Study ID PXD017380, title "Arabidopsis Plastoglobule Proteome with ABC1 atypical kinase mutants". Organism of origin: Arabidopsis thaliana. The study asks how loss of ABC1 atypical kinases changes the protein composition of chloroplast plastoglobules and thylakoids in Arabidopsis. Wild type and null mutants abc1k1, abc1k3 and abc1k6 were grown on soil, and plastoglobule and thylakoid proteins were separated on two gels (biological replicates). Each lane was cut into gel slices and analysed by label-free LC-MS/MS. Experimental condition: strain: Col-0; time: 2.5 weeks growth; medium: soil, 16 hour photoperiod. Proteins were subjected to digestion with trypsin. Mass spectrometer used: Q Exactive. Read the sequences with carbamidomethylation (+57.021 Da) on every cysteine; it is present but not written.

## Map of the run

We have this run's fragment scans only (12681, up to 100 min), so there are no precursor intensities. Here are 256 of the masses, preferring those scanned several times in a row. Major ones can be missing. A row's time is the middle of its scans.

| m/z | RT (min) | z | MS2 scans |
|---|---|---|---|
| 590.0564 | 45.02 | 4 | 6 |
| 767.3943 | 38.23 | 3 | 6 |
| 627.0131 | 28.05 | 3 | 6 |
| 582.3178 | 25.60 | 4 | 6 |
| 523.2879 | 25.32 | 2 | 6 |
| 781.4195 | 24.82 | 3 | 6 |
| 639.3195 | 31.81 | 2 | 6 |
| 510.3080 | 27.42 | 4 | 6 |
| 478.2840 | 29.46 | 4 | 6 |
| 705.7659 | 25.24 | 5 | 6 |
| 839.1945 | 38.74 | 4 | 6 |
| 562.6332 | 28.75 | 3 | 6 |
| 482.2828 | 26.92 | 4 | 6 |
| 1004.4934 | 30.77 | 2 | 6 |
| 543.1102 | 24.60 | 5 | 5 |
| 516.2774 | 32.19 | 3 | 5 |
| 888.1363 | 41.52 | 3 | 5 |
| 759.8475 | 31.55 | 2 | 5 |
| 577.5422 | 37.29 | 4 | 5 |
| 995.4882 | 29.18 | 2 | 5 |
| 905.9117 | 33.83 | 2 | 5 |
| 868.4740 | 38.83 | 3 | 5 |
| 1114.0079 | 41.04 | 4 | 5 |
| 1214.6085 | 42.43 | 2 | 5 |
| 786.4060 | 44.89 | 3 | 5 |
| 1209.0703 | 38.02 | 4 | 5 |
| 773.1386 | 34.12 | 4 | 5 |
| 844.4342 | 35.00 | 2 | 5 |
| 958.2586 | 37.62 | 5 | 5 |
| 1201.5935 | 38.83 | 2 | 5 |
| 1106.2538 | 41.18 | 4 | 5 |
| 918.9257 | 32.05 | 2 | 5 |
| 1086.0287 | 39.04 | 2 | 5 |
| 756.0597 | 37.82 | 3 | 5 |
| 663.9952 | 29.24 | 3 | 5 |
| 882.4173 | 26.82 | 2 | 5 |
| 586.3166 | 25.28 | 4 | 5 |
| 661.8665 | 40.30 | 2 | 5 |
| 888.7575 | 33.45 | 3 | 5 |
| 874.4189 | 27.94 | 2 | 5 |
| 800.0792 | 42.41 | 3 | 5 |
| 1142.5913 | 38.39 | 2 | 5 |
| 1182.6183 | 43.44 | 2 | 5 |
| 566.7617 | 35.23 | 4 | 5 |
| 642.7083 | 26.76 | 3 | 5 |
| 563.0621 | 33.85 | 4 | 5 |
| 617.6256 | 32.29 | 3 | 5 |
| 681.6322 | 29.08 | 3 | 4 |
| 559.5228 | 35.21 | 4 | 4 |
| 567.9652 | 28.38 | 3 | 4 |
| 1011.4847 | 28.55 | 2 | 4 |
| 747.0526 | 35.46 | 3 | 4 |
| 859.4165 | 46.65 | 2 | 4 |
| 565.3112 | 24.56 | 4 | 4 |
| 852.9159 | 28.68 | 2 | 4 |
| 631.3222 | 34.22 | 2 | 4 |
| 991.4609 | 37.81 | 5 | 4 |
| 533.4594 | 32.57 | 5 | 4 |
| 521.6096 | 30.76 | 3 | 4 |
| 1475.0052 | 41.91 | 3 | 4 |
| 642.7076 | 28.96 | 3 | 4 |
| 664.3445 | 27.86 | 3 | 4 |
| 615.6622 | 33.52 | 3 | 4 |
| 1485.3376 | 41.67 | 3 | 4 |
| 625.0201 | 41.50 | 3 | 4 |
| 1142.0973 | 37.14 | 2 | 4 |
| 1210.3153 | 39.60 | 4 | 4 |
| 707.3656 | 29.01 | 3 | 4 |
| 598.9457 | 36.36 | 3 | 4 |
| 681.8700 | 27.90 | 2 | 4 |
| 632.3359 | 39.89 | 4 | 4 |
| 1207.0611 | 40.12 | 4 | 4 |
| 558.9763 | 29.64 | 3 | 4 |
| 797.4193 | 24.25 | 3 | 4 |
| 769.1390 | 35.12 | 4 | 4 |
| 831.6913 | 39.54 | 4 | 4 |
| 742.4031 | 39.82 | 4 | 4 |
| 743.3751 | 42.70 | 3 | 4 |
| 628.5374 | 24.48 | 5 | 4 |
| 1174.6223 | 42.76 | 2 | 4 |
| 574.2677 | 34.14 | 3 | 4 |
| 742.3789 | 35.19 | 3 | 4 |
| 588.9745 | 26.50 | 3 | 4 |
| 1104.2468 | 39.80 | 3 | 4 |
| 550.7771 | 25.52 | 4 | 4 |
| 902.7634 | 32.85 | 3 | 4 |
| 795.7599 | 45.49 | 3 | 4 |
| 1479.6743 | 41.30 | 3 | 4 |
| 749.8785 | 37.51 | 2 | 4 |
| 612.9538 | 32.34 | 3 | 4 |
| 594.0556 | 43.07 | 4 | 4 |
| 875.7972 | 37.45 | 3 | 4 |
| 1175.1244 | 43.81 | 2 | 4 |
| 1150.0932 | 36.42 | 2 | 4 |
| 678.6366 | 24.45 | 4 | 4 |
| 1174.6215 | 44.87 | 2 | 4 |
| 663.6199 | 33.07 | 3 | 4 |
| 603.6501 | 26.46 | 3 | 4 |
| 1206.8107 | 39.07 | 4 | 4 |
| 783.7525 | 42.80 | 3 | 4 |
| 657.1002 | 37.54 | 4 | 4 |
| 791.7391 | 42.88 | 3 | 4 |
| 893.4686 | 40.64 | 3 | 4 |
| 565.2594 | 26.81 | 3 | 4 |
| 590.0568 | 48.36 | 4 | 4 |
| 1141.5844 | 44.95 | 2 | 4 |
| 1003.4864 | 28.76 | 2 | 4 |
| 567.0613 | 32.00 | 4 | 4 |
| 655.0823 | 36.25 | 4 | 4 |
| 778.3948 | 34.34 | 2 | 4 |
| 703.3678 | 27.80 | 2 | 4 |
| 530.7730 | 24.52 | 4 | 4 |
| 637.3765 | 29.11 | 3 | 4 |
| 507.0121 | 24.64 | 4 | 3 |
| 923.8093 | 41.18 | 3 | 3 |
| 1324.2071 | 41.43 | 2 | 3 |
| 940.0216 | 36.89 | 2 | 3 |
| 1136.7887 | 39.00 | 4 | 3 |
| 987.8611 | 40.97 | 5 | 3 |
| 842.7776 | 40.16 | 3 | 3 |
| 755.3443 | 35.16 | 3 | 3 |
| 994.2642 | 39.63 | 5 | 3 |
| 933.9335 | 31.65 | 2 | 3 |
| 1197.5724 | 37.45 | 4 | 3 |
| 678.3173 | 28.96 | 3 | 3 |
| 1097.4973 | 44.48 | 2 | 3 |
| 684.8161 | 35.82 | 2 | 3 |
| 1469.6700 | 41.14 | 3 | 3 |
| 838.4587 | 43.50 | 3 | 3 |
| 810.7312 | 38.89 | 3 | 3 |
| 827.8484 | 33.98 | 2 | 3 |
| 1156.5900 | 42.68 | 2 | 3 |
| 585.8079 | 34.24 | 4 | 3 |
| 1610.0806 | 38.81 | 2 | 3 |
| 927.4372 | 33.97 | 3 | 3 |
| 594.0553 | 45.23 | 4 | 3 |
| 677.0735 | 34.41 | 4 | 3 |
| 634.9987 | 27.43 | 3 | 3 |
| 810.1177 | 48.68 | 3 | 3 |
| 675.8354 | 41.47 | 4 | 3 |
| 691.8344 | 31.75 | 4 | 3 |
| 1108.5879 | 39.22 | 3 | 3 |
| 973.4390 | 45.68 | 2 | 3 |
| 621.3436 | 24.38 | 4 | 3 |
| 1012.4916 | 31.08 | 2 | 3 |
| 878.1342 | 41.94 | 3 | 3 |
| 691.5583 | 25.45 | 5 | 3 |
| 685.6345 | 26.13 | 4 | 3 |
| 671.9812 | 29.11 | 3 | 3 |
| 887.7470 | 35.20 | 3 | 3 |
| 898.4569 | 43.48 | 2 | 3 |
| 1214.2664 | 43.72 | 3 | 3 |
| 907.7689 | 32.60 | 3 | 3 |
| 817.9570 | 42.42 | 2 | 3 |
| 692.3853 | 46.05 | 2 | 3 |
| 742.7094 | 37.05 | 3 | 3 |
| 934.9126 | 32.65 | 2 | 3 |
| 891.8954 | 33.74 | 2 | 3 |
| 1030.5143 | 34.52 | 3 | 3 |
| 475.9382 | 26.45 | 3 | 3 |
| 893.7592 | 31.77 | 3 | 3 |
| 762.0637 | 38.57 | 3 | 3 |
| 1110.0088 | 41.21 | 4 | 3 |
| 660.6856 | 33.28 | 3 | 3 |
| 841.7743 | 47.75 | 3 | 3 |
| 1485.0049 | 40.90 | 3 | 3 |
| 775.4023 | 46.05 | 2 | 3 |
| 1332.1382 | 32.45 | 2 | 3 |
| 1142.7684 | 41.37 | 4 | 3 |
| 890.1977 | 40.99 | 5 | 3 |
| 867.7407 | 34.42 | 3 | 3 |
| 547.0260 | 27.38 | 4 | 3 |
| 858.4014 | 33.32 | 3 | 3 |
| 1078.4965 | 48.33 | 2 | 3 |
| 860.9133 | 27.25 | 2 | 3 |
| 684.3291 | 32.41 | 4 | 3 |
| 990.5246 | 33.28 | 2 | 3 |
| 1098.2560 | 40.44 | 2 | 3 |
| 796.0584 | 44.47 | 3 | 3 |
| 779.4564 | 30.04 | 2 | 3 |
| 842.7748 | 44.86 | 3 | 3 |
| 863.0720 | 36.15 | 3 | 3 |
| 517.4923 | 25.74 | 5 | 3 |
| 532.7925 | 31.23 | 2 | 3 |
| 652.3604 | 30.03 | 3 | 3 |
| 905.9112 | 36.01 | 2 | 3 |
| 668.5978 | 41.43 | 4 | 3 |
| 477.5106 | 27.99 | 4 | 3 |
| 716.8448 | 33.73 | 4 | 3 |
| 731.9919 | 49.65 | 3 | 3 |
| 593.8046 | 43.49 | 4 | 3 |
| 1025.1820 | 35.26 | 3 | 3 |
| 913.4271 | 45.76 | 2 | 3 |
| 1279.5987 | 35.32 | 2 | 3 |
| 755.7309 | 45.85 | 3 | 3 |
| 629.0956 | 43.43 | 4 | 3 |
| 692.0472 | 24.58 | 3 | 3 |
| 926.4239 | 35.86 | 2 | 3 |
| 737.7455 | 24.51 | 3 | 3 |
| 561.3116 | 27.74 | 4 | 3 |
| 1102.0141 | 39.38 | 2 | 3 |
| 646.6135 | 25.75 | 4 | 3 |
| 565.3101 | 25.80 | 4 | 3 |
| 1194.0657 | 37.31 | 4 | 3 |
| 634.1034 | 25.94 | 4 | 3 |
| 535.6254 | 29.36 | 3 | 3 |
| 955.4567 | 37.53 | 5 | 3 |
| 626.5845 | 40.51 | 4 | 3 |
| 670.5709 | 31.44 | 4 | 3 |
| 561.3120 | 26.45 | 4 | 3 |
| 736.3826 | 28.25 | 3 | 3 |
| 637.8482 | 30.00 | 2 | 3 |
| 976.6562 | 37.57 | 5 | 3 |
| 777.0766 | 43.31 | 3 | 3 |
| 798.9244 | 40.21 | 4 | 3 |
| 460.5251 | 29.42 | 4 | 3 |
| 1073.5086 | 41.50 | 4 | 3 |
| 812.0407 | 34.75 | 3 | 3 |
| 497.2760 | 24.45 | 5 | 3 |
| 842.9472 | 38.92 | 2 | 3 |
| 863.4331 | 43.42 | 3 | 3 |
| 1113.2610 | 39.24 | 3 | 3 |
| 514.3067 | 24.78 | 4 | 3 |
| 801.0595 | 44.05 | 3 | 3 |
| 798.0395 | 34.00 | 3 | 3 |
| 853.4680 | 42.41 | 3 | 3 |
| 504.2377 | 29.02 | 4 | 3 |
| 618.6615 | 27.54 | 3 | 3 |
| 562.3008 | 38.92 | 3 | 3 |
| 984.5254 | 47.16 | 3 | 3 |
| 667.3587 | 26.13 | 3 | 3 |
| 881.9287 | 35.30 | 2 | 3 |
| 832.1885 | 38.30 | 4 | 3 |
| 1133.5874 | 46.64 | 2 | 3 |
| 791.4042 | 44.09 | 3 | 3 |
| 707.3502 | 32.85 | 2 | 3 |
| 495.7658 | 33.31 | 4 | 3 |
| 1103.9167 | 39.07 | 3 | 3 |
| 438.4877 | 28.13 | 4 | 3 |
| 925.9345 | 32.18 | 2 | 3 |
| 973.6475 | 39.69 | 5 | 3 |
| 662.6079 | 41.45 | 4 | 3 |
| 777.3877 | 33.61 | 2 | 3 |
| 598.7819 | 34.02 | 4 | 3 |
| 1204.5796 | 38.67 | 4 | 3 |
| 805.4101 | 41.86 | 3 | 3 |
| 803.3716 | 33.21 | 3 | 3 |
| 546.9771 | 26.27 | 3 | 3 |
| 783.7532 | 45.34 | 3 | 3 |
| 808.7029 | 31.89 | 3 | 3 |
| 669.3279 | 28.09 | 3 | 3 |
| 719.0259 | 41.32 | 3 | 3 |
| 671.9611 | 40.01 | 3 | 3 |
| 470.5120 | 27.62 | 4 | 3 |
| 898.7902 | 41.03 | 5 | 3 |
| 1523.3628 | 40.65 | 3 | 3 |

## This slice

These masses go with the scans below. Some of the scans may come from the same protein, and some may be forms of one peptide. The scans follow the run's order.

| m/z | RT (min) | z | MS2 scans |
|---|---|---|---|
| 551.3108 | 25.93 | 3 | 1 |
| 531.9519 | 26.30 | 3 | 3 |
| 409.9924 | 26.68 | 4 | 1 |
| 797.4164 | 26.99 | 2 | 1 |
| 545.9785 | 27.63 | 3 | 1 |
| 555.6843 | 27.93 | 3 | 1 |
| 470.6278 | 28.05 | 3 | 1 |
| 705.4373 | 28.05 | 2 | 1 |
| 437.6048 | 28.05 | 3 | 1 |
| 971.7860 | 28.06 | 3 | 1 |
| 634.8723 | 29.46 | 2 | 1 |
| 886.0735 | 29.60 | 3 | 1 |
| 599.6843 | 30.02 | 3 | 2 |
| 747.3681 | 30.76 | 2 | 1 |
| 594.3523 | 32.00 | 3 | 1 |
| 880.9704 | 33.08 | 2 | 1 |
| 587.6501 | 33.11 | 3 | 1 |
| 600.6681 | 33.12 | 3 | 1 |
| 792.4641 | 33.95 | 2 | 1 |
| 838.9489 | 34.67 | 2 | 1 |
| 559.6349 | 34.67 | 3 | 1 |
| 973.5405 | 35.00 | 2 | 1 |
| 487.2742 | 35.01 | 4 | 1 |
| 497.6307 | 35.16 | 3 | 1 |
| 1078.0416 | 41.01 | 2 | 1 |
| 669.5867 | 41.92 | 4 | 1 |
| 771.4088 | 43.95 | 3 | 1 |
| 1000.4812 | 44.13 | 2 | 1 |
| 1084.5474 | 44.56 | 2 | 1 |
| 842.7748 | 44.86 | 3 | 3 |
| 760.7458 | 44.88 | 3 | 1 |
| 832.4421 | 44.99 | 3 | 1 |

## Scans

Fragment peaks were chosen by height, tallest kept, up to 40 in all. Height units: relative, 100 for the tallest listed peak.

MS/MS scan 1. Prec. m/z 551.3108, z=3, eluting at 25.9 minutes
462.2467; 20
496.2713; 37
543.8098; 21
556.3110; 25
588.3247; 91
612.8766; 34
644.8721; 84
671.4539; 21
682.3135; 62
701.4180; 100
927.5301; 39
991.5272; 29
Peptide matches:
  SYLIAISGEKKPAM(ox)K (90%)
Source protein: Photosystem I reaction center subunit III, chloroplastic (PSAF, Q9SHE8)
Assigned peaks:
- 462.2467: y4
- 496.2713: y9++
- 543.8098: y10-H2O++
- 588.3247: y11++
- 612.8766: y12-CH4SO++
- 644.8721: y12++
- 701.4180: y13++
- 927.5301: y9-CH4SO
- 991.5272: y9

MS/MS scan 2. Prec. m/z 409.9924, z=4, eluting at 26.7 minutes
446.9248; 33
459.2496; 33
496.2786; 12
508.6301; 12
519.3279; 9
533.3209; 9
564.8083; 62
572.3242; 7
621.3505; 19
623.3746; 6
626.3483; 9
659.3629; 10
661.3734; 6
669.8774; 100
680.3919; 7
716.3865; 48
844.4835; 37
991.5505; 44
Peptide matches:
  LGKPLHFKGSIFHR (99%)
Source protein: Peptidyl-prolyl cis-trans isomerase CYP18-4 (CYP18-4, Q42406)
Assigned peaks:
- 446.9248: y11+++
- 459.2496: y3
- 496.2786: y8++
- 508.6301: y13+++
- 533.3209: b10++
- 564.8083: y9++
- 572.3242: y4
- 621.3505: y10++
- 659.3629: y5
- 661.3734: y11-NH3++
- 669.8774: y11++
- 680.3919: int(PLHFKG)
- 716.3865: y6
- 844.4835: y7
- 991.5505: y8

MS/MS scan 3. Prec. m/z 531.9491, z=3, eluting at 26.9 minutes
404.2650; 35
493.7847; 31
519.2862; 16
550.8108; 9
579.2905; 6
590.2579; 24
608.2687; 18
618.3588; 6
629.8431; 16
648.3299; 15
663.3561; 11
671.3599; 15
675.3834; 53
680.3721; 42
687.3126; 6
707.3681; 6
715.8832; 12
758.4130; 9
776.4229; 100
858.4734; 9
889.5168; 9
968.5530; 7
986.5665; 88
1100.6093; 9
Peptide matches:
  YATGTNPLTGVDTRK (99%)
Source protein: Thylakoid lumenal protein TL20.3, chloroplastic (TL20.3, Q8H1Q1)
Assigned peaks:
- 404.2650: y3
- 493.7847: y9++
- 519.2862: y4
- 550.8108: y10++
- 590.2579: b6-H2O
- 608.2687: b6
- 618.3588: y5
- 629.8431: y12++
- 671.3599: y13-H2O++
- 675.3834: y6
- 680.3721: y13++
- 687.3126: b7-H2O
- 707.3681: y14-NH3++
- 715.8832: y14++
- 758.4130: y7-H2O
- 776.4229: y7
- 889.5168: y8
- 968.5530: y9-H2O
- 986.5665: y9
- 1100.6093: y10

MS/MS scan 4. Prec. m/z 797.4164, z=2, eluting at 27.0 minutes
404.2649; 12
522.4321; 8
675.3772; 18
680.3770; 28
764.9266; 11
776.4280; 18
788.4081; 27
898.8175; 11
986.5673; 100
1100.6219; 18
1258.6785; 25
Same neutral mass as scan 3, in a different charge state and at about the same time. The peaks in common include that scan's y3, y6, y7, y9, y10 and y13++.
Peptide matches:
  YATGTNPLTGVDTRK (99%)
Source protein: Thylakoid lumenal protein TL20.3, chloroplastic (TL20.3, Q8H1Q1)
Assigned peaks:
- 404.2649: y3
- 675.3772: y6
- 680.3770: y13++
- 776.4280: y7
- 788.4081: precursor-H2O++
- 986.5673: y9
- 1100.6219: y10
- 1258.6785: y12

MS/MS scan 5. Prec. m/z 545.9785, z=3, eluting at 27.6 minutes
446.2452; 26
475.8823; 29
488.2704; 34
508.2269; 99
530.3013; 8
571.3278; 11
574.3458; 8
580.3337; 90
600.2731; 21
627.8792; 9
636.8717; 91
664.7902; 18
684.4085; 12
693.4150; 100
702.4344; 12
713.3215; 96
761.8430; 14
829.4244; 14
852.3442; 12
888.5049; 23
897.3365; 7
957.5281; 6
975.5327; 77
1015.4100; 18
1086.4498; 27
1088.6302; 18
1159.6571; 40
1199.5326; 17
Relative to scan 1, this peptide measures about 16.00 Da lighter. Shifted by that mass, divided by the ion's charge: scan 1's y4 to 446.2452, y9 to 975.5327, y9++ to 488.2704, y11++ to 580.3337, y12++ to 636.8717.
Peptide matches:
  SYLIAISGEKKPAMK (99%)
Source protein: Photosystem I reaction center subunit III, chloroplastic (PSAF, Q9SHE8)
Assigned peaks:
- 446.2452: y4
- 488.2704: y9++
- 530.3013: b5-H2O
- 571.3278: y11-H2O++
- 574.3458: y5
- 580.3337: y11++
- 636.8717: y12++
- 684.4085: y13-H2O++
- 693.4150: y13++
- 702.4344: y6
- 888.5049: y8
- 957.5281: y9-H2O
- 975.5327: y9
- 1088.6302: y10
- 1159.6571: y11

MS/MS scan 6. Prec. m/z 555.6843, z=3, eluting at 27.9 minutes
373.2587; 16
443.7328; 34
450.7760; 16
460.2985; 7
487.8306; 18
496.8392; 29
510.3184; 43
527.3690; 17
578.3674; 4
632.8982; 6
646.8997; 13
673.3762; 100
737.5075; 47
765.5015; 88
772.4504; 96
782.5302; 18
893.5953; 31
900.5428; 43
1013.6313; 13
Peptide matches:
  VRVTVPLKVYHVVR (90%)
Source protein: Ferredoxin-thioredoxin reductase subunit A2, chloroplastic (FTRA2, Q8LBP6)
Assigned peaks:
- 373.2587: y3
- 450.7760: y7++
- 487.8306: b9-H2O++
- 496.8392: b9++
- 510.3184: y4
- 578.3674: b10++
- 646.8997: b11++
- 673.3762: y5
- 737.5075: a7
- 765.5015: b7
- 772.4504: y6
- 893.5953: b8
- 900.5428: y7
- 1013.6313: y8

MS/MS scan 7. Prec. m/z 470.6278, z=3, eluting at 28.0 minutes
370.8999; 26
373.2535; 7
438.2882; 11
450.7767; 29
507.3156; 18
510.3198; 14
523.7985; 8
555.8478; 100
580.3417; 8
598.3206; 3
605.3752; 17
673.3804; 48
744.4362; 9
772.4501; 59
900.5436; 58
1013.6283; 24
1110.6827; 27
Compared with scan 6, the neutral mass is about 255.17 Da lighter. Recurring here: that scan's y3, y5, y6 and y8. Shifted by that mass, divided by the ion's charge: that scan's b7 to 510.3198 (b5 here), b10++ to 450.7767 (b8++ here).
Peptide matches:
  VTVPLKVYHVVR (99%)
Source protein: Ferredoxin-thioredoxin reductase subunit A2, chloroplastic (FTRA2, Q8LBP6)
Assigned peaks:
- 370.8999: y9+++
- 373.2535: y3
- 450.7767: b8++
- 507.3156: y8++
- 510.3198: b5
- 555.8478: y9++
- 605.3752: y10++
- 673.3804: y5
- 772.4501: y6
- 900.5436: b8
- 1013.6283: y8
- 1110.6827: y9

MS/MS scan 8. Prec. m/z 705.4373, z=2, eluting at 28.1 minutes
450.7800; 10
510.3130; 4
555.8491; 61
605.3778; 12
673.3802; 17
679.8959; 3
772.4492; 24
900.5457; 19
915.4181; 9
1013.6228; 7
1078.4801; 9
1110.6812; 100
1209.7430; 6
Same neutral mass as scan 7, in a different charge state and at about the same time. Shared peaks include that scan's b8, b8++, y5, y6, y8, y9, y9++ and y10++.
Peptide matches:
  VTVPLKVYHVVR (99%)
Source protein: Ferredoxin-thioredoxin reductase subunit A2, chloroplastic (FTRA2, Q8LBP6)
Assigned peaks:
- 450.7800: b8++
- 510.3130: y4
- 555.8491: y9++
- 605.3778: y10++
- 673.3802: y5
- 772.4492: y6
- 900.5457: b8
- 1013.6228: y8
- 1110.6812: y9
- 1209.7430: y10

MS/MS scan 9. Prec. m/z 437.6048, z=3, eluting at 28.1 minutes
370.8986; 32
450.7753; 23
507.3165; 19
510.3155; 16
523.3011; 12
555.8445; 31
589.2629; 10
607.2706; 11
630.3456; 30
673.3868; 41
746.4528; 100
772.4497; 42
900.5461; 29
Compared with scan 8, this peptide measures about 99.07 Da lighter. The peaks in common include scan 8's y4, y5, y6 and y9++.
Peptide matches:
  TVPLKVYHVVR (99%)
Source protein: Ferredoxin-thioredoxin reductase subunit A2, chloroplastic (FTRA2, Q8LBP6)
Assigned peaks:
- 370.8986: y9+++
- 450.7753: y7++
- 507.3165: y8++
- 510.3155: y4
- 555.8445: y9++
- 673.3868: y5
- 772.4497: y6
- 900.5461: y7

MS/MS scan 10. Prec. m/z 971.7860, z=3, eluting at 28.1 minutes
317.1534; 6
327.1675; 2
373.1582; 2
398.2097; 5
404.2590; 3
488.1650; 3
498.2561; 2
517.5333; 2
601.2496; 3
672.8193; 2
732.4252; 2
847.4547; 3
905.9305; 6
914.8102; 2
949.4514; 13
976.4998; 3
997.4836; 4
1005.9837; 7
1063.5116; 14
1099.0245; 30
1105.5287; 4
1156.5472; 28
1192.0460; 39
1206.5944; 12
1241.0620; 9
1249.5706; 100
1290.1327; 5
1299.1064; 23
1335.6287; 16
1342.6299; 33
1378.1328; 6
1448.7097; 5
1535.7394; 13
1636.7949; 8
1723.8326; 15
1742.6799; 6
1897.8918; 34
Peptide matches:
  SAASVDADADLSSSTSLETEEDEKAKEK (99%)
Source protein: Ferredoxin-thioredoxin reductase subunit A2, chloroplastic (FTRA2, Q8LBP6)
Assigned peaks:
- 398.2097: b5-H2O
- 732.4252: y6
- 847.4547: y7
- 905.9305: y16++
- 949.4514: y17++
- 976.4998: y8
- 997.4836: y18-NH3++
- 1005.9837: y18++
- 1063.5116: y19++
- 1099.0245: y20++
- 1105.5287: y9
- 1156.5472: y21++
- 1192.0460: y22++
- 1206.5944: y10
- 1241.0620: y23-NH3++
- 1249.5706: y23++
- 1299.1064: y24++
- 1335.6287: y11
- 1342.6299: y25++
- 1378.1328: y26++
- 1448.7097: y12
- 1535.7394: y13
- 1636.7949: y14
- 1723.8326: y15
- 1897.8918: y17

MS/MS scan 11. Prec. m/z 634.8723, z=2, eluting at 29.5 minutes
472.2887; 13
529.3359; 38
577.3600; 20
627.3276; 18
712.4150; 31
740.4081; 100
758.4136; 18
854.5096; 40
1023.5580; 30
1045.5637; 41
Peptide matches:
  DRAGNLIPVSVK (85%)
  anything else (15%)
Source protein: Protein groES (T26J12.12, O49306)
Assigned peaks:
- 529.3359: y5
- 577.3600: y11++
- 627.3276: b6
- 712.4150: a7
- 740.4081: b7
- 1023.5580: b10

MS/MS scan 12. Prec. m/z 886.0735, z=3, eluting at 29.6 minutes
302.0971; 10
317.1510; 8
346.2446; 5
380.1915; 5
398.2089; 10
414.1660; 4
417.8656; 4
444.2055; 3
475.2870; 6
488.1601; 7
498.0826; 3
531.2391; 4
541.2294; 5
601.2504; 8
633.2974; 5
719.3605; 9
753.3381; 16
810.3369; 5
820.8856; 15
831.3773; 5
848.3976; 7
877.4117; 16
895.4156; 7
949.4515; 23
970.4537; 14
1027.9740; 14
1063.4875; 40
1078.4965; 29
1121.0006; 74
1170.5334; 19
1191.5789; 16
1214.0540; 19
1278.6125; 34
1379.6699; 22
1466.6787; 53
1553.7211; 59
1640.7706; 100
Compared with scan 10, the neutral mass is about 257.14 Da lighter. Shifted by that mass: that scan's y6 to 475.2870 (y4 here), y8 to 719.3605 (y6 here), y9 to 848.3976 (y7 here), y10 to 949.4515 (y8 here), y11 to 1078.4965 (y9 here).
Peptide matches:
  SAASVDADADLSSSTSLETEEDEKAK (99%)
Source protein: Ferredoxin-thioredoxin reductase subunit A2, chloroplastic (FTRA2, Q8LBP6)
Assigned peaks:
- 302.0971: int(DAD)
- 317.1510: b4
- 346.2446: y3
- 398.2089: b5-H2O
- 475.2870: y4
- 531.2391: b6
- 719.3605: y6
- 820.8856: y15++
- 831.3773: y7-NH3
- 848.3976: y7
- 877.4117: y16++
- 949.4515: y8
- 970.4537: y18++
- 1027.9740: y19++
- 1063.4875: y20++
- 1078.4965: y9
- 1121.0006: y21++
- 1170.5334: y22++
- 1191.5789: y10
- 1214.0540: y23++
- 1278.6125: y11
- 1379.6699: y12
- 1466.6787: y13
- 1553.7211: y14
- 1640.7706: y15

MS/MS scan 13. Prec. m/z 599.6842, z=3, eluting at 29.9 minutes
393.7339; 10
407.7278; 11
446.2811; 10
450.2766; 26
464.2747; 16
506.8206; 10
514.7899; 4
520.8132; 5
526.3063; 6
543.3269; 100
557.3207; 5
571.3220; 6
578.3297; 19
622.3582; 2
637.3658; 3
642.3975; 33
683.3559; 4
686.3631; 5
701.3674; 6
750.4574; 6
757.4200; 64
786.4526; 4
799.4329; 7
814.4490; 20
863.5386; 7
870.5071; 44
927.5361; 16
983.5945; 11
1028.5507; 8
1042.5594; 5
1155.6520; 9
Peptide matches:
  KPAM(ox)KEIIIDVPLASR (90%)
Source protein: Photosystem I reaction center subunit III, chloroplastic (PSAF, Q9SHE8)
Assigned peaks:
- 407.7278: b7++
- 464.2747: b8++
- 520.8132: b9++
- 526.3063: y5-NH3
- 543.3269: y5
- 578.3297: b10++
- 637.3658: b6-CH4SO
- 642.3975: y6
- 683.3559: b6-H2O
- 701.3674: b6
- 750.4574: b7-CH4SO
- 757.4200: y7
- 786.4526: y14++
- 814.4490: b7
- 863.5386: b8-CH4SO
- 870.5071: y8
- 927.5361: b8
- 983.5945: y9
- 1155.6520: b10

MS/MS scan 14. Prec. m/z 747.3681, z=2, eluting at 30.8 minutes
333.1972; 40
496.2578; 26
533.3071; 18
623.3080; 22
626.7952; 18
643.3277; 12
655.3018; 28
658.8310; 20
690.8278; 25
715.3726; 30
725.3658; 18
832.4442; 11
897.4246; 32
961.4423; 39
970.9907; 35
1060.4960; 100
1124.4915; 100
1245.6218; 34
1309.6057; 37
Peptide matches:
  LAGKYGNM(ox)FYWK (99%)
Source protein: Thylakoid lumenal 15.0 kDa protein 2, chloroplastic (At5g52970, Q9LVV5)
Assigned peaks:
- 333.1972: y2
- 496.2578: y3
- 533.3071: b5
- 623.3080: y10-CH4SO++
- 626.7952: y9++
- 643.3277: y4
- 655.3018: y10++
- 658.8310: y11-CH4SO++
- 690.8278: y11++
- 715.3726: precursor-CH4SO++
- 897.4246: y7-CH4SO
- 961.4423: y7
- 1060.4960: y8-CH4SO
- 1124.4915: y8
- 1309.6057: y10

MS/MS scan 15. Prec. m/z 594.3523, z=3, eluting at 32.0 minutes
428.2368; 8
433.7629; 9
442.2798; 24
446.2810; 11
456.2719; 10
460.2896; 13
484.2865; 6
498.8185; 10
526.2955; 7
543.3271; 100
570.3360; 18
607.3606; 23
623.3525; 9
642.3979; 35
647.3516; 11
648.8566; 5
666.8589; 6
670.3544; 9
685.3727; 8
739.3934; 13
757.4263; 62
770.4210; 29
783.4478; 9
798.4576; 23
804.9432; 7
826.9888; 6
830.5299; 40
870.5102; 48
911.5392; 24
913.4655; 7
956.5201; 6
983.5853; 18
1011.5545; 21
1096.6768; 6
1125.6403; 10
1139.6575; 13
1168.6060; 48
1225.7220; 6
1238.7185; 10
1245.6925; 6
Relative to scan 13, the neutral mass is about 16.00 Da lighter. Recurring here: that scan's y5, y6, y7, y8 and y9. Shifted by that mass, divided by the ion's charge: that scan's b6 to 685.3727, b7 to 798.4576, b8 to 911.5392, b8++ to 456.2719, b10 to 1139.6575.
Peptide matches:
  KPAMKEIIIDVPLASR (99%)
Source protein: Photosystem I reaction center subunit III, chloroplastic (PSAF, Q9SHE8)
Assigned peaks:
- 428.2368: b4
- 446.2810: y4
- 456.2719: b8++
- 526.2955: y5-NH3
- 543.3271: y5
- 570.3360: b10++
- 642.3979: y6
- 685.3727: b6
- 757.4263: y7
- 798.4576: b7
- 826.9888: y15++
- 870.5102: y8
- 911.5392: b8
- 983.5853: y9
- 1096.6768: y10
- 1139.6575: b10
- 1225.7220: y11
- 1238.7185: b11

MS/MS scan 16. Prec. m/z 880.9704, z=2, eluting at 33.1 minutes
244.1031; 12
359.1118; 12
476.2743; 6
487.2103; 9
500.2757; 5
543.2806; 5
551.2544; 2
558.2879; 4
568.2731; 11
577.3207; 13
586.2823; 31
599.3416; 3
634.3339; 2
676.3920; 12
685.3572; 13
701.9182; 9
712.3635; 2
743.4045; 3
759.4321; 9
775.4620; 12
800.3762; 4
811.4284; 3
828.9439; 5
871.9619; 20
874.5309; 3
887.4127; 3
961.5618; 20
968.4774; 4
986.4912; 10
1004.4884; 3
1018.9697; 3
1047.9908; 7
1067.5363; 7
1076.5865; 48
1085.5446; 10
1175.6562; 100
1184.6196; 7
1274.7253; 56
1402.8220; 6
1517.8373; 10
Peptide matches:
  NEDKVVDSVVVTELSK (99%)
Source protein: CDGSH iron-sulfur domain-containing protein NEET (NEET, Q9FLI7)
Assigned peaks:
- 476.2743: y4
- 487.2103: b4
- 543.2806: b10++
- 558.2879: a5
- 568.2731: b5-H2O
- 577.3207: y5
- 586.2823: b5
- 634.3339: b12-H2O++
- 676.3920: y6
- 685.3572: b6
- 701.9182: y13++
- 759.4321: y14++
- 775.4620: y7
- 800.3762: b7
- 871.9619: precursor-H2O++
- 874.5309: y8
- 887.4127: b8
- 961.5618: y9
- 968.4774: b9-H2O
- 986.4912: b9
- 1067.5363: b10-H2O
- 1076.5865: y10
- 1085.5446: b10
- 1175.6562: y11
- 1184.6196: b11
- 1274.7253: y12
- 1402.8220: y13
- 1517.8373: y14

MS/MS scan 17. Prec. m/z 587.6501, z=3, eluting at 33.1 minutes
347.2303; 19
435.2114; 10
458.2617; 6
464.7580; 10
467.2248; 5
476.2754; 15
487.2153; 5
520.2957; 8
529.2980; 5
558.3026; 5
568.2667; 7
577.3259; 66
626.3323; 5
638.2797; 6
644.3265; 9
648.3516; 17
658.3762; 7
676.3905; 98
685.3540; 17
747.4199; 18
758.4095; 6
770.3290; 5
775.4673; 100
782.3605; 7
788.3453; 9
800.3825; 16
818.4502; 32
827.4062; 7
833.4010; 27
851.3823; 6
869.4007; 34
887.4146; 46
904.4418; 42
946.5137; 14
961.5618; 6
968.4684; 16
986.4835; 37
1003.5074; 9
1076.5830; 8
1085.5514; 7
Same neutral mass as scan 16, at another charge and at about the same time. Recurring here: scan 16's b8, b9, b10, y4, y5, y6, y9 and y10.
Peptide matches:
  NEDKVVDSVVVTELSK (99%)
Source protein: CDGSH iron-sulfur domain-containing protein NEET (NEET, Q9FLI7)
Assigned peaks:
- 347.2303: y3
- 458.2617: y4-H2O
- 476.2754: y4
- 487.2153: b4
- 577.3259: y5
- 658.3762: y6-H2O
- 676.3905: y6
- 685.3540: b6
- 800.3825: b7
- 869.4007: b8-H2O
- 887.4146: b8
- 961.5618: y9
- 968.4684: b9-H2O
- 986.4835: b9
- 1076.5830: y10
- 1085.5514: b10

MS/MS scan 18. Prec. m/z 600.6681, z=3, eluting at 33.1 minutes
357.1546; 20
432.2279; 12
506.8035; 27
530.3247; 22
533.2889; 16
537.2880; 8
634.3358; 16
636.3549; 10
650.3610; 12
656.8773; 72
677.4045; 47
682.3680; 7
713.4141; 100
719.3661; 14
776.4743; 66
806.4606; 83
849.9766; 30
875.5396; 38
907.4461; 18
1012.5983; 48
Peptide matches:
  TSWLDGKHVVFGQVVK (99%)
Source protein: Peptidyl-prolyl cis-trans isomerase CYP18-4 (CYP18-4, Q42406)
Assigned peaks:
- 357.1546: b3-H2O
- 432.2279: int(VFGQ)
- 506.8035: y9++
- 656.8773: y12++
- 677.4045: y6
- 713.4141: y13++
- 719.3661: b13-H2O++
- 776.4743: y7
- 806.4606: y14++
- 849.9766: y15++
- 875.5396: y8
- 907.4461: b8-H2O
- 1012.5983: y9

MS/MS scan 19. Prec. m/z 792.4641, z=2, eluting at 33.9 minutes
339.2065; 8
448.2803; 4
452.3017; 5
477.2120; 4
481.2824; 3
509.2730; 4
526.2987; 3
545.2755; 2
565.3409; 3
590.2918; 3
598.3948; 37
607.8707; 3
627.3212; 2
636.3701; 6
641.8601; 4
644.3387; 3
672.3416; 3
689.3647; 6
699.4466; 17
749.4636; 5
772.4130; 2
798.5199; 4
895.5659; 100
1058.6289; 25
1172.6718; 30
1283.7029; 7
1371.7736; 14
Peptide matches:
  VLAQNYPVTPGLAIK (99%)
Source protein: Thylakoid lumenal 15.0 kDa protein 2, chloroplastic (At5g52970, Q9LVV5)
Assigned peaks:
- 339.2065: int(PGLA)
- 448.2803: y9++
- 477.2120: int(AQNY)
- 509.2730: b5-NH3
- 526.2987: b5
- 565.3409: int(PVTPGL)
- 598.3948: y6
- 641.8601: y12-H2O++
- 672.3416: b6-NH3
- 689.3647: b6
- 699.4466: y7
- 798.5199: y8
- 895.5659: y9
- 1058.6289: y10
- 1172.6718: y11
- 1283.7029: y12-NH3
- 1371.7736: y13

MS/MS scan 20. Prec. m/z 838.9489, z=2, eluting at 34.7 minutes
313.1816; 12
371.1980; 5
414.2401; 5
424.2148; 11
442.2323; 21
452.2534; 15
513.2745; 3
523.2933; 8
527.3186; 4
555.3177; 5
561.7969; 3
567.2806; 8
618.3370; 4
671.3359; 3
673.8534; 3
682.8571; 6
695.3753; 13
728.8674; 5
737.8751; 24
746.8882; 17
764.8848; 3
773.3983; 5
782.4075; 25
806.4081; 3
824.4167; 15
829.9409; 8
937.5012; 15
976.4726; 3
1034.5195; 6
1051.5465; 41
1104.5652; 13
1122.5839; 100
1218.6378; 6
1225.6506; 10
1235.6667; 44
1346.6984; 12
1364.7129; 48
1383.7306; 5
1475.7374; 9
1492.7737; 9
Peptide matches:
  IAQEIANLEKDTGFK (99%)
Source protein: Thylakoid lumenal 15.0 kDa protein 2, chloroplastic (At5g52970, Q9LVV5)
Assigned peaks:
- 442.2323: b4
- 452.2534: y4
- 527.3186: a5
- 555.3177: b5
- 561.7969: y10++
- 567.2806: y5
- 618.3370: y11++
- 673.8534: y12-H2O++
- 682.8571: y12++
- 695.3753: y6
- 737.8751: y13-H2O++
- 746.8882: y13++
- 773.3983: y14-H2O++
- 782.4075: y14++
- 806.4081: y7-H2O
- 824.4167: y7
- 829.9409: precursor-H2O++
- 937.5012: y8
- 1034.5195: y9-NH3
- 1051.5465: y9
- 1104.5652: y10-H2O
- 1122.5839: y10
- 1218.6378: y11-NH3
- 1225.6506: b11
- 1235.6667: y11
- 1346.6984: y12-H2O
- 1364.7129: y12
- 1383.7306: b13
- 1475.7374: y13-NH3
- 1492.7737: y13

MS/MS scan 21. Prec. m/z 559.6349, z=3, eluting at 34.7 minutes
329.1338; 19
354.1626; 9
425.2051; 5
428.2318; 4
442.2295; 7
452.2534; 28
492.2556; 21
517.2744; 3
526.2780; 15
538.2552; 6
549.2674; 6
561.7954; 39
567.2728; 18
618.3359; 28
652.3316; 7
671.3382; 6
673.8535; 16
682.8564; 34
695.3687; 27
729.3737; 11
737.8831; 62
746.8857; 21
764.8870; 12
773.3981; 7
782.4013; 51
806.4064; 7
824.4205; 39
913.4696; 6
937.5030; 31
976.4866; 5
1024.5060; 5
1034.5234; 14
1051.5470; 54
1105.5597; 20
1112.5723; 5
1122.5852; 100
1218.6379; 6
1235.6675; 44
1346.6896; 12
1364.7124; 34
Same neutral mass as scan 20, in a different charge state and at about the same time. The peaks in common include that scan's y10, y10++, y11, y11++, y12, y12++, y13++ and y14++.
Peptide matches:
  IAQEIANLEKDTGFK (99%)
Source protein: Thylakoid lumenal 15.0 kDa protein 2, chloroplastic (At5g52970, Q9LVV5)
Assigned peaks:
- 425.2051: b4-NH3
- 442.2295: b4
- 452.2534: y4
- 517.2744: y9-H2O++
- 526.2780: y9++
- 549.2674: y5-H2O
- 561.7954: y10++
- 567.2728: y5
- 618.3359: y11++
- 673.8535: y12-H2O++
- 682.8564: y12++
- 695.3687: y6
- 737.8831: y13-H2O++
- 746.8857: y13++
- 773.3981: y14-H2O++
- 782.4013: y14++
- 806.4064: y7-H2O
- 824.4205: y7
- 937.5030: y8
- 1034.5234: y9-NH3
- 1051.5470: y9
- 1105.5597: y10-NH3
- 1122.5852: y10
- 1218.6379: y11-NH3
- 1235.6675: y11
- 1346.6896: y12-H2O
- 1364.7124: y12

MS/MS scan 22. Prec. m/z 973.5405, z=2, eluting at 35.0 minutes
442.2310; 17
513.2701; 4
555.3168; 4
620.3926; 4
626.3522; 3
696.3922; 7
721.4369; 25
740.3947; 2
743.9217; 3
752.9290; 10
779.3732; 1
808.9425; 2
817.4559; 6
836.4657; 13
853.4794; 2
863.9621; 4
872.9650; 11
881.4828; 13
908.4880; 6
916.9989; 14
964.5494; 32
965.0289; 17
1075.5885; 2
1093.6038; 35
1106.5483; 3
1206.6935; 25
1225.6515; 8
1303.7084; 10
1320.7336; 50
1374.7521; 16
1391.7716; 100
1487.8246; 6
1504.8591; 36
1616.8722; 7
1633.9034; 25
Relative to scan 20, the neutral mass is about 269.18 Da heavier. Shared peaks include that scan's b4, b5 and b11. Shifted by that mass: that scan's y4 to 721.4369 (y6 here), y5 to 836.4657 (y7 here), y6 to 964.5494 (y8 here), y7 to 1093.6038 (y9 here), y8 to 1206.6935 (y10 here).
Peptide matches:
  IAQEIANLEKDTGFKLR (99%)
Source protein: Thylakoid lumenal 15.0 kDa protein 2, chloroplastic (At5g52970, Q9LVV5)
Assigned peaks:
- 442.2310: b4
- 555.3168: b5
- 620.3926: y5
- 626.3522: b6
- 696.3922: y12++
- 721.4369: y6
- 740.3947: b7
- 743.9217: y13-H2O++
- 752.9290: y13++
- 808.9425: y14-NH3++
- 817.4559: y14++
- 836.4657: y7
- 853.4794: b8
- 872.9650: y15-NH3++
- 881.4828: y15++
- 908.4880: y16-NH3++
- 916.9989: y16++
- 964.5494: y8
- 965.0289: precursor-NH3++
- 1075.5885: y9-H2O
- 1093.6038: y9
- 1206.6935: y10
- 1225.6515: b11
- 1303.7084: y11-NH3
- 1320.7336: y11
- 1374.7521: y12-NH3
- 1391.7716: y12
- 1487.8246: y13-NH3
- 1504.8591: y13
- 1616.8722: y14-NH3
- 1633.9034: y14

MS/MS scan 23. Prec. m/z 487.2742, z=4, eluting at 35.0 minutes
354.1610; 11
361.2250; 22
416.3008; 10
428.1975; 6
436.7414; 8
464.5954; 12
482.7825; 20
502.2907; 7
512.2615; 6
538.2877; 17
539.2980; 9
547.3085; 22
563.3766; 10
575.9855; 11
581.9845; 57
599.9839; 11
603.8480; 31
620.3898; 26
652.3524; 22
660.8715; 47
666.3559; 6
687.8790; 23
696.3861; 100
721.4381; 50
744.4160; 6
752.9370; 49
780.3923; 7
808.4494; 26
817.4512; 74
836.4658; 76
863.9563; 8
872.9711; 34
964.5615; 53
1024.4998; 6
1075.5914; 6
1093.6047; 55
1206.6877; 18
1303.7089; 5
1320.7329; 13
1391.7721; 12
Same neutral mass as scan 22, at another charge and at about the same time. Recurring here: that scan's y8, y9, y10, y11, y12, y12++, y13++ and y14++.
Peptide matches:
  IAQEIANLEKDTGFKLR (99%)
Source protein: Thylakoid lumenal 15.0 kDa protein 2, chloroplastic (At5g52970, Q9LVV5)
Assigned peaks:
- 361.2250: y6++
- 416.3008: y3
- 464.5954: y12+++
- 482.7825: y8++
- 502.2907: y13+++
- 538.2877: b5-NH3
- 547.3085: y9++
- 603.8480: y10++
- 620.3898: y5
- 652.3524: y11-NH3++
- 660.8715: y11++
- 687.8790: y12-NH3++
- 696.3861: y12++
- 721.4381: y6
- 744.4160: y13-NH3++
- 752.9370: y13++
- 808.4494: y14-H2O++
- 817.4512: y14++
- 836.4658: y7
- 872.9711: y15-NH3++
- 964.5615: y8
- 1075.5914: y9-H2O
- 1093.6047: y9
- 1206.6877: y10
- 1303.7089: y11-NH3
- 1320.7329: y11
- 1391.7721: y12

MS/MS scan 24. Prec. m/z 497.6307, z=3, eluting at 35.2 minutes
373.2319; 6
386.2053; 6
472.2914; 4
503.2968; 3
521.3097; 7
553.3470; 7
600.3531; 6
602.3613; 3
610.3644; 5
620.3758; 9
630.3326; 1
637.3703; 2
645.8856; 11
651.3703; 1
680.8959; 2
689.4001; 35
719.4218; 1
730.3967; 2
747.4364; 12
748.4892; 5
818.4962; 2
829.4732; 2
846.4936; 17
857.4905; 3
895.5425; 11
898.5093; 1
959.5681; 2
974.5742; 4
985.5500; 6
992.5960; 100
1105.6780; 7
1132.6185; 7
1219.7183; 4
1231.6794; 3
Peptide matches:
  ISANLPFKVQFVK (99%)
Source protein: Ferredoxin-thioredoxin reductase subunit A2, chloroplastic (FTRA2, Q8LBP6)
Assigned peaks:
- 386.2053: b4
- 472.2914: int(PFKV)
- 503.2968: y4-H2O
- 521.3097: y4
- 553.3470: y9++
- 600.3531: int(PFKVQ)
- 610.3644: y10++
- 620.3758: y5
- 637.3703: y11-NH3++
- 645.8856: y11++
- 689.4001: y12++
- 895.5425: y7
- 992.5960: y8
- 1105.6780: y9
- 1219.7183: y10

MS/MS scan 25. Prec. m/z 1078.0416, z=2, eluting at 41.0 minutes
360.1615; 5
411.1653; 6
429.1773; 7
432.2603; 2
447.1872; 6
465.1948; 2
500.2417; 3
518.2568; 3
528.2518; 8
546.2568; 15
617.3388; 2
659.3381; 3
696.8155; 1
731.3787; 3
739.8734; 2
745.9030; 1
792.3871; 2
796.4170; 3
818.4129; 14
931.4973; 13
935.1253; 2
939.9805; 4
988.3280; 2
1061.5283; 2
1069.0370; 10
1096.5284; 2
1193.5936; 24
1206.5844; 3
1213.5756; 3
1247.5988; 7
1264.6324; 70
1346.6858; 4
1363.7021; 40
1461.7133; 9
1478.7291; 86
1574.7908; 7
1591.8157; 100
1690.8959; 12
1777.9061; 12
Peptide matches:
  EFTSVIDVADFLSNGQEKR (99%)
Source protein: Thylakoid lumenal 15.0 kDa protein 2, chloroplastic (At5g52970, Q9LVV5)
Assigned peaks:
- 360.1615: b3-H2O
- 429.1773: int(NGQE)
- 432.2603: y3
- 447.1872: b4-H2O
- 465.1948: b4
- 546.2568: b5-H2O
- 617.3388: y5
- 659.3381: b6-H2O
- 731.3787: y6
- 739.8734: y13++
- 792.3871: b7
- 796.4170: y14++
- 818.4129: y7
- 931.4973: y8
- 939.9805: y17++
- 1061.5283: y9-NH3
- 1069.0370: precursor-H2O++
- 1193.5936: y10
- 1206.5844: b11-H2O
- 1247.5988: y11-NH3
- 1264.6324: y11
- 1346.6858: y12-NH3
- 1363.7021: y12
- 1461.7133: y13-NH3
- 1478.7291: y13
- 1574.7908: y14-NH3
- 1591.8157: y14
- 1690.8959: y15
- 1777.9061: y16

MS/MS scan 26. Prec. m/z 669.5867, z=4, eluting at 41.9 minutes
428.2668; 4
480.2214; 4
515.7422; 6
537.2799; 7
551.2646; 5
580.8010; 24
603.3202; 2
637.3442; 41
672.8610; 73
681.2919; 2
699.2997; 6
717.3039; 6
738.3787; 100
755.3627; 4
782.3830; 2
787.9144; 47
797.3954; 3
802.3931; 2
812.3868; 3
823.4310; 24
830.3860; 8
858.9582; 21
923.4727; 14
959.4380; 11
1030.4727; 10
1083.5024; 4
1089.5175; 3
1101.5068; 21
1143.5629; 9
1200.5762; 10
Peptide matches:
  EKGEDASIEAAVMAISSCLREPVGR (99%)
Source protein: Thylakoid lumenal 15.0 kDa protein 2, chloroplastic (At5g52970, Q9LVV5)
Assigned peaks:
- 428.2668: y4
- 480.2214: b9++
- 515.7422: b10++
- 537.2799: y9++
- 551.2646: b11++
- 580.8010: y10++
- 637.3442: y11++
- 672.8610: y12++
- 699.2997: b7-H2O
- 717.3039: b7
- 738.3787: y13++
- 782.3830: b22+++
- 787.9144: y14++
- 802.3931: a8
- 812.3868: b8-H2O
- 823.4310: y15++
- 830.3860: b8
- 858.9582: y16++
- 923.4727: y17++
- 959.4380: b9
- 1030.4727: b10
- 1083.5024: b11-H2O
- 1101.5068: b11
- 1143.5629: y10-NH3
- 1200.5762: b12

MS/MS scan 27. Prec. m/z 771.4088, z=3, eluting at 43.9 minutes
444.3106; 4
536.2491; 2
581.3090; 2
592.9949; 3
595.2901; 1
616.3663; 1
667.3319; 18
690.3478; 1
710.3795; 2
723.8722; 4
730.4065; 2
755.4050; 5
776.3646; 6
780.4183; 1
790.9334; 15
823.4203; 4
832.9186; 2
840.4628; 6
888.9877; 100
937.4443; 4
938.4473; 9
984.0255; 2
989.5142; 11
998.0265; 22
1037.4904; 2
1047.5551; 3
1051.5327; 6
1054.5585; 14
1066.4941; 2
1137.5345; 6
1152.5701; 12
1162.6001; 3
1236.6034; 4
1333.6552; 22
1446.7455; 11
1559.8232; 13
Peptide matches:
  GFIW(diox)PVAAYREFLNGDLIAK (90%)
Source protein: Photosystem I reaction center subunit III, chloroplastic (PSAF, Q9SHE8)
Assigned peaks:
- 444.3106: y4
- 536.2491: b4
- 616.3663: y6
- 730.4065: y7
- 755.4050: y13++
- 790.9334: y14++
- 840.4628: y15++
- 888.9877: y16++
- 989.5142: y17-NH3++
- 998.0265: y17++
- 1037.4904: b9
- 1054.5585: y18++

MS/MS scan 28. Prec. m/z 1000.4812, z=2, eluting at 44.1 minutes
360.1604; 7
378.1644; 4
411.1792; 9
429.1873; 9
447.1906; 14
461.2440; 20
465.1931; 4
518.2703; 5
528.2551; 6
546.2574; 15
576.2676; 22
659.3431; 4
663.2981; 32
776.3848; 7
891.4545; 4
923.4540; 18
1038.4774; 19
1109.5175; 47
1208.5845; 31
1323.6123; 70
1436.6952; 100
Against scan 25, this peptide measures about 155.12 Da lighter. Recurring here: that scan's b4. Moved by the same mass: scan 25's y6 to 576.2676 (y5 here), y7 to 663.2981 (y6 here), y8 to 776.3848 (y7 here), y10 to 1038.4774 (y9 here), y11 to 1109.5175 (y10 here).
Peptide matches:
  EFTSVIDVADFLSN(deam)GQEK (98%)
Source protein: Thylakoid lumenal 15.0 kDa protein 2, chloroplastic (At5g52970, Q9LVV5)
Assigned peaks:
- 360.1604: b3-H2O
- 378.1644: b3
- 447.1906: b4-H2O
- 461.2440: y4
- 465.1931: b4
- 546.2574: b5-H2O
- 576.2676: y5
- 659.3431: b6-H2O
- 663.2981: y6
- 776.3848: y7
- 891.4545: b8
- 923.4540: y8
- 1038.4774: y9
- 1109.5175: y10
- 1208.5845: y11
- 1323.6123: y12
- 1436.6952: y13

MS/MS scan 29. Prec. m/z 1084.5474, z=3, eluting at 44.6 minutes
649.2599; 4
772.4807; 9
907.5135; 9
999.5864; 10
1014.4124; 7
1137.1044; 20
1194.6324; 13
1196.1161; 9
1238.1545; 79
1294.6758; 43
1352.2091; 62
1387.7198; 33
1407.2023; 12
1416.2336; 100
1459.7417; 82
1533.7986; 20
Peptide matches:
  ANFSGADLSDTLMDRMVLNEANLTNAVLVR via the M+1 peak (80%)
  AN(deam)FSGADLSDTLMDRMVLNEANLTNAVLVR (5%)
Either deamidation, or the instrument picked a heavier isotope.
Source protein: Thylakoid lumenal protein TL20.3, chloroplastic (TL20.3, Q8H1Q1)
Assigned peaks for the first candidate:
- 772.4807: y7
- 999.5864: y9
- 1137.1044: y20++
- 1194.6324: y21++
- 1238.1545: y22++
- 1294.6758: y23++
- 1352.2091: y24++
- 1387.7198: y25++
- 1407.2023: y26-H2O++
- 1416.2336: y26++
- 1459.7417: y27++

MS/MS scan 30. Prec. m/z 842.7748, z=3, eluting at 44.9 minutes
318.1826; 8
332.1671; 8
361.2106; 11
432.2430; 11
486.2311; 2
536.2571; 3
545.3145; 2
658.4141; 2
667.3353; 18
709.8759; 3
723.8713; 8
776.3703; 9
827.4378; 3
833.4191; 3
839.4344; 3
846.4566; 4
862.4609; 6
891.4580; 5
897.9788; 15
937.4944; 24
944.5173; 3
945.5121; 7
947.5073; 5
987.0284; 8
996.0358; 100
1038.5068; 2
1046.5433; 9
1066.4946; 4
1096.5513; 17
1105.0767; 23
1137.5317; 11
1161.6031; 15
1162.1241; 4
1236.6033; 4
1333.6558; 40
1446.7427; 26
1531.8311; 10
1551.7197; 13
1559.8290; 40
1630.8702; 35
Peptide matches:
  GFIW(diox)PVAAYREFLNGDLIAKDV (40%)
  anything else (60%)
Source protein: Photosystem I reaction center subunit III, chloroplastic (PSAF, Q9SHE8), if the peptide is right
Assigned peaks:
- 318.1826: b3
- 361.2106: y3
- 432.2430: y4
- 536.2571: b4
- 658.4141: y6
- 862.4609: y15++
- 897.9788: y16++
- 944.5173: y9
- 947.5073: y17++
- 987.0284: y18-H2O++
- 996.0358: y18++
- 1096.5513: y19-NH3++
- 1105.0767: y19++
- 1161.6031: y20++

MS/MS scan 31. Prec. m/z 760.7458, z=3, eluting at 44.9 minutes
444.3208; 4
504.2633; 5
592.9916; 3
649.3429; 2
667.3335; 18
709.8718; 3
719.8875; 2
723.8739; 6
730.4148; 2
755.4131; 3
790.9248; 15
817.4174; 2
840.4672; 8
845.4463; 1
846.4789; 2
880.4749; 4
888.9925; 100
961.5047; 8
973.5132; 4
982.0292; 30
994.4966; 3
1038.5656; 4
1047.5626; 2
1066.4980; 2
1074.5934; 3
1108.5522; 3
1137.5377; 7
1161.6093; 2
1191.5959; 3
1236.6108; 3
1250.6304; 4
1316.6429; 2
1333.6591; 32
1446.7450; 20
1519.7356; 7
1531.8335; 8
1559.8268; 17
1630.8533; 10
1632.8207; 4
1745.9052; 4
Against scan 27, the neutral mass is about 31.99 Da lighter. The peaks in common include scan 27's y4, y7, y13++, y14++, y15++ and y16++. Moved by the same mass, divided by the ion's charge: that scan's b4 to 504.2633, y17++ to 982.0292, y18++ to 1038.5656.
Peptide matches:
  GFIWPVAAYREFLNGDLIAK (99%)
Source protein: Photosystem I reaction center subunit III, chloroplastic (PSAF, Q9SHE8)
Assigned peaks:
- 444.3208: y4
- 504.2633: b4
- 719.8875: y12++
- 730.4148: y7
- 755.4131: y13++
- 790.9248: y14++
- 840.4672: y15++
- 880.4749: y16-NH3++
- 888.9925: y16++
- 973.5132: y17-NH3++
- 982.0292: y17++
- 1038.5656: y18++
- 1161.6093: b10

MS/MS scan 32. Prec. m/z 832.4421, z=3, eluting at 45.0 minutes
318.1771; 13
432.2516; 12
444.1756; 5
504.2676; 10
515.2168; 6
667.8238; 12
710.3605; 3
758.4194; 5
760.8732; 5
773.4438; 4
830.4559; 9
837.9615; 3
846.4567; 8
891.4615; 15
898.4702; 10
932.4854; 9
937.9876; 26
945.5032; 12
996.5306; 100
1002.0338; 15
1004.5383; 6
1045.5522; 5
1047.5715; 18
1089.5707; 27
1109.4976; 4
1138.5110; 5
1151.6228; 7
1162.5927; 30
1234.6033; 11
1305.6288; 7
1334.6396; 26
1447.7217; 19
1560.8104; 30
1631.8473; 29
Compared with scan 31, this peptide measures about 215.09 Da heavier. Recurring here: that scan's b4. Moved by the same mass, divided by the ion's charge: that scan's y7 to 945.5032 (y9 here), y14++ to 898.4702 (y16++ here), y16++ to 996.5306 (y18++ here), y17++ to 1089.5707 (y19++ here).
Peptide matches:
  GFIWPVAAYREFLN(deam)GDLIAKDV (90%)
Source protein: Photosystem I reaction center subunit III, chloroplastic (PSAF, Q9SHE8)
Assigned peaks:
- 318.1771: b3
- 432.2516: y4
- 504.2676: b4
- 710.3605: b12-H2O++
- 773.4438: y7
- 830.4559: y8
- 898.4702: y16++
- 945.5032: y9
- 996.5306: y18++
- 1089.5707: y19++

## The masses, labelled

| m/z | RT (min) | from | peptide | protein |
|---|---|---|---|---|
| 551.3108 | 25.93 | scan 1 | SYLIAISGEKKPAM(ox)K | PSAF |
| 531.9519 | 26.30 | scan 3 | YATGTNPLTGVDTRK | TL20.3 |
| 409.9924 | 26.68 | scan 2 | LGKPLHFKGSIFHR | CYP18-4 |
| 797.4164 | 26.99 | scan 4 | YATGTNPLTGVDTRK | TL20.3 |
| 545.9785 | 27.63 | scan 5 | SYLIAISGEKKPAMK | PSAF |
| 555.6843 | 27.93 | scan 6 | VRVTVPLKVYHVVR | FTRA2 |
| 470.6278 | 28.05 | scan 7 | VTVPLKVYHVVR | FTRA2 |
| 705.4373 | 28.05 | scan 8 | VTVPLKVYHVVR | FTRA2 |
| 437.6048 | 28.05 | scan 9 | TVPLKVYHVVR | FTRA2 |
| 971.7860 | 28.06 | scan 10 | SAASVDADADLSSSTSLETEEDEKAKEK | FTRA2 |
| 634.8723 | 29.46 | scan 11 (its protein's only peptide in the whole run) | DRAGNLIPVSVK | T26J12.12 (rests on one peptide) |
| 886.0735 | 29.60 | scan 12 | SAASVDADADLSSSTSLETEEDEKAK | FTRA2 |
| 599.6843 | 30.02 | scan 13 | KPAM(ox)KEIIIDVPLASR | PSAF |
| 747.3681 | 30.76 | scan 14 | LAGKYGNM(ox)FYWK | At5g52970 |
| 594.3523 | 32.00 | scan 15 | KPAMKEIIIDVPLASR | PSAF |
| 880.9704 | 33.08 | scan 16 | NEDKVVDSVVVTELSK | NEET |
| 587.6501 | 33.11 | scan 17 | NEDKVVDSVVVTELSK | NEET |
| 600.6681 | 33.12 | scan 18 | TSWLDGKHVVFGQVVK | CYP18-4 |
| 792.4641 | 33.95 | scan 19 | VLAQNYPVTPGLAIK | At5g52970 |
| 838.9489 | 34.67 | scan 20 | IAQEIANLEKDTGFK | At5g52970 |
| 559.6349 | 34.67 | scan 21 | IAQEIANLEKDTGFK | At5g52970 |
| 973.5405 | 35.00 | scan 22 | IAQEIANLEKDTGFKLR | At5g52970 |
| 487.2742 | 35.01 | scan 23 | IAQEIANLEKDTGFKLR | At5g52970 |
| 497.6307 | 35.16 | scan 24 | ISANLPFKVQFVK | FTRA2 |
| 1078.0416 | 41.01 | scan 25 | EFTSVIDVADFLSNGQEKR | At5g52970 |
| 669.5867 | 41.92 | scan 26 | EKGEDASIEAAVMAISSCLREPVGR | At5g52970 |
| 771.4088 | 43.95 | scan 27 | GFIW(diox)PVAAYREFLNGDLIAK | PSAF |
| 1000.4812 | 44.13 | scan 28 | EFTSVIDVADFLSN(deam)GQEK | At5g52970 |
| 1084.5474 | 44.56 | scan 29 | ANFSGADLSDTLMDRMVLNEANLTNAVLVR via the M+1 peak (uncertain) | TL20.3 |
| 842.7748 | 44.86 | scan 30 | GFIW(diox)PVAAYREFLNGDLIAKDV (only a guess) | PSAF, if the peptide is right |
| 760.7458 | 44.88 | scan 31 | GFIWPVAAYREFLNGDLIAK | PSAF |
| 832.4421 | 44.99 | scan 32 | GFIWPVAAYREFLN(deam)GDLIAKDV | PSAF |

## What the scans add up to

- Scans 1, 5, 13, 15, 27, 31 and 32: 4 peptides of Photosystem I reaction center subunit III, chloroplastic (PSAF, Q9SHE8). These scans cover residues 170-195 and 200-221 of its 221 residues. Scan 30 may belong here too.
- Scans 2 and 18: 2 peptides of Peptidyl-prolyl cis-trans isomerase CYP18-4 (CYP18-4, Q42406). These scans cover residues 49-62 and 126-141 of its 172 residues.
- Scans 3, 4 and 29: 2 peptides of Thylakoid lumenal protein TL20.3, chloroplastic (TL20.3, Q8H1Q1). These scans cover residues 159-188 and 222-236 of its 280 residues.
- Scans 6, 7, 8, 9, 10, 12 and 24: 6 peptides of Ferredoxin-thioredoxin reductase subunit A2, chloroplastic (FTRA2, Q8LBP6). These scans cover residues 78-105, 110-123 and 148-160 of its 184 residues.
- Scans 14, 19, 20, 21, 22, 23, 25, 26 and 28: 7 peptides of Thylakoid lumenal 15.0 kDa protein 2, chloroplastic (At5g52970, Q9LVV5). These scans cover residues 88-138 and 180-216 of its 223 residues.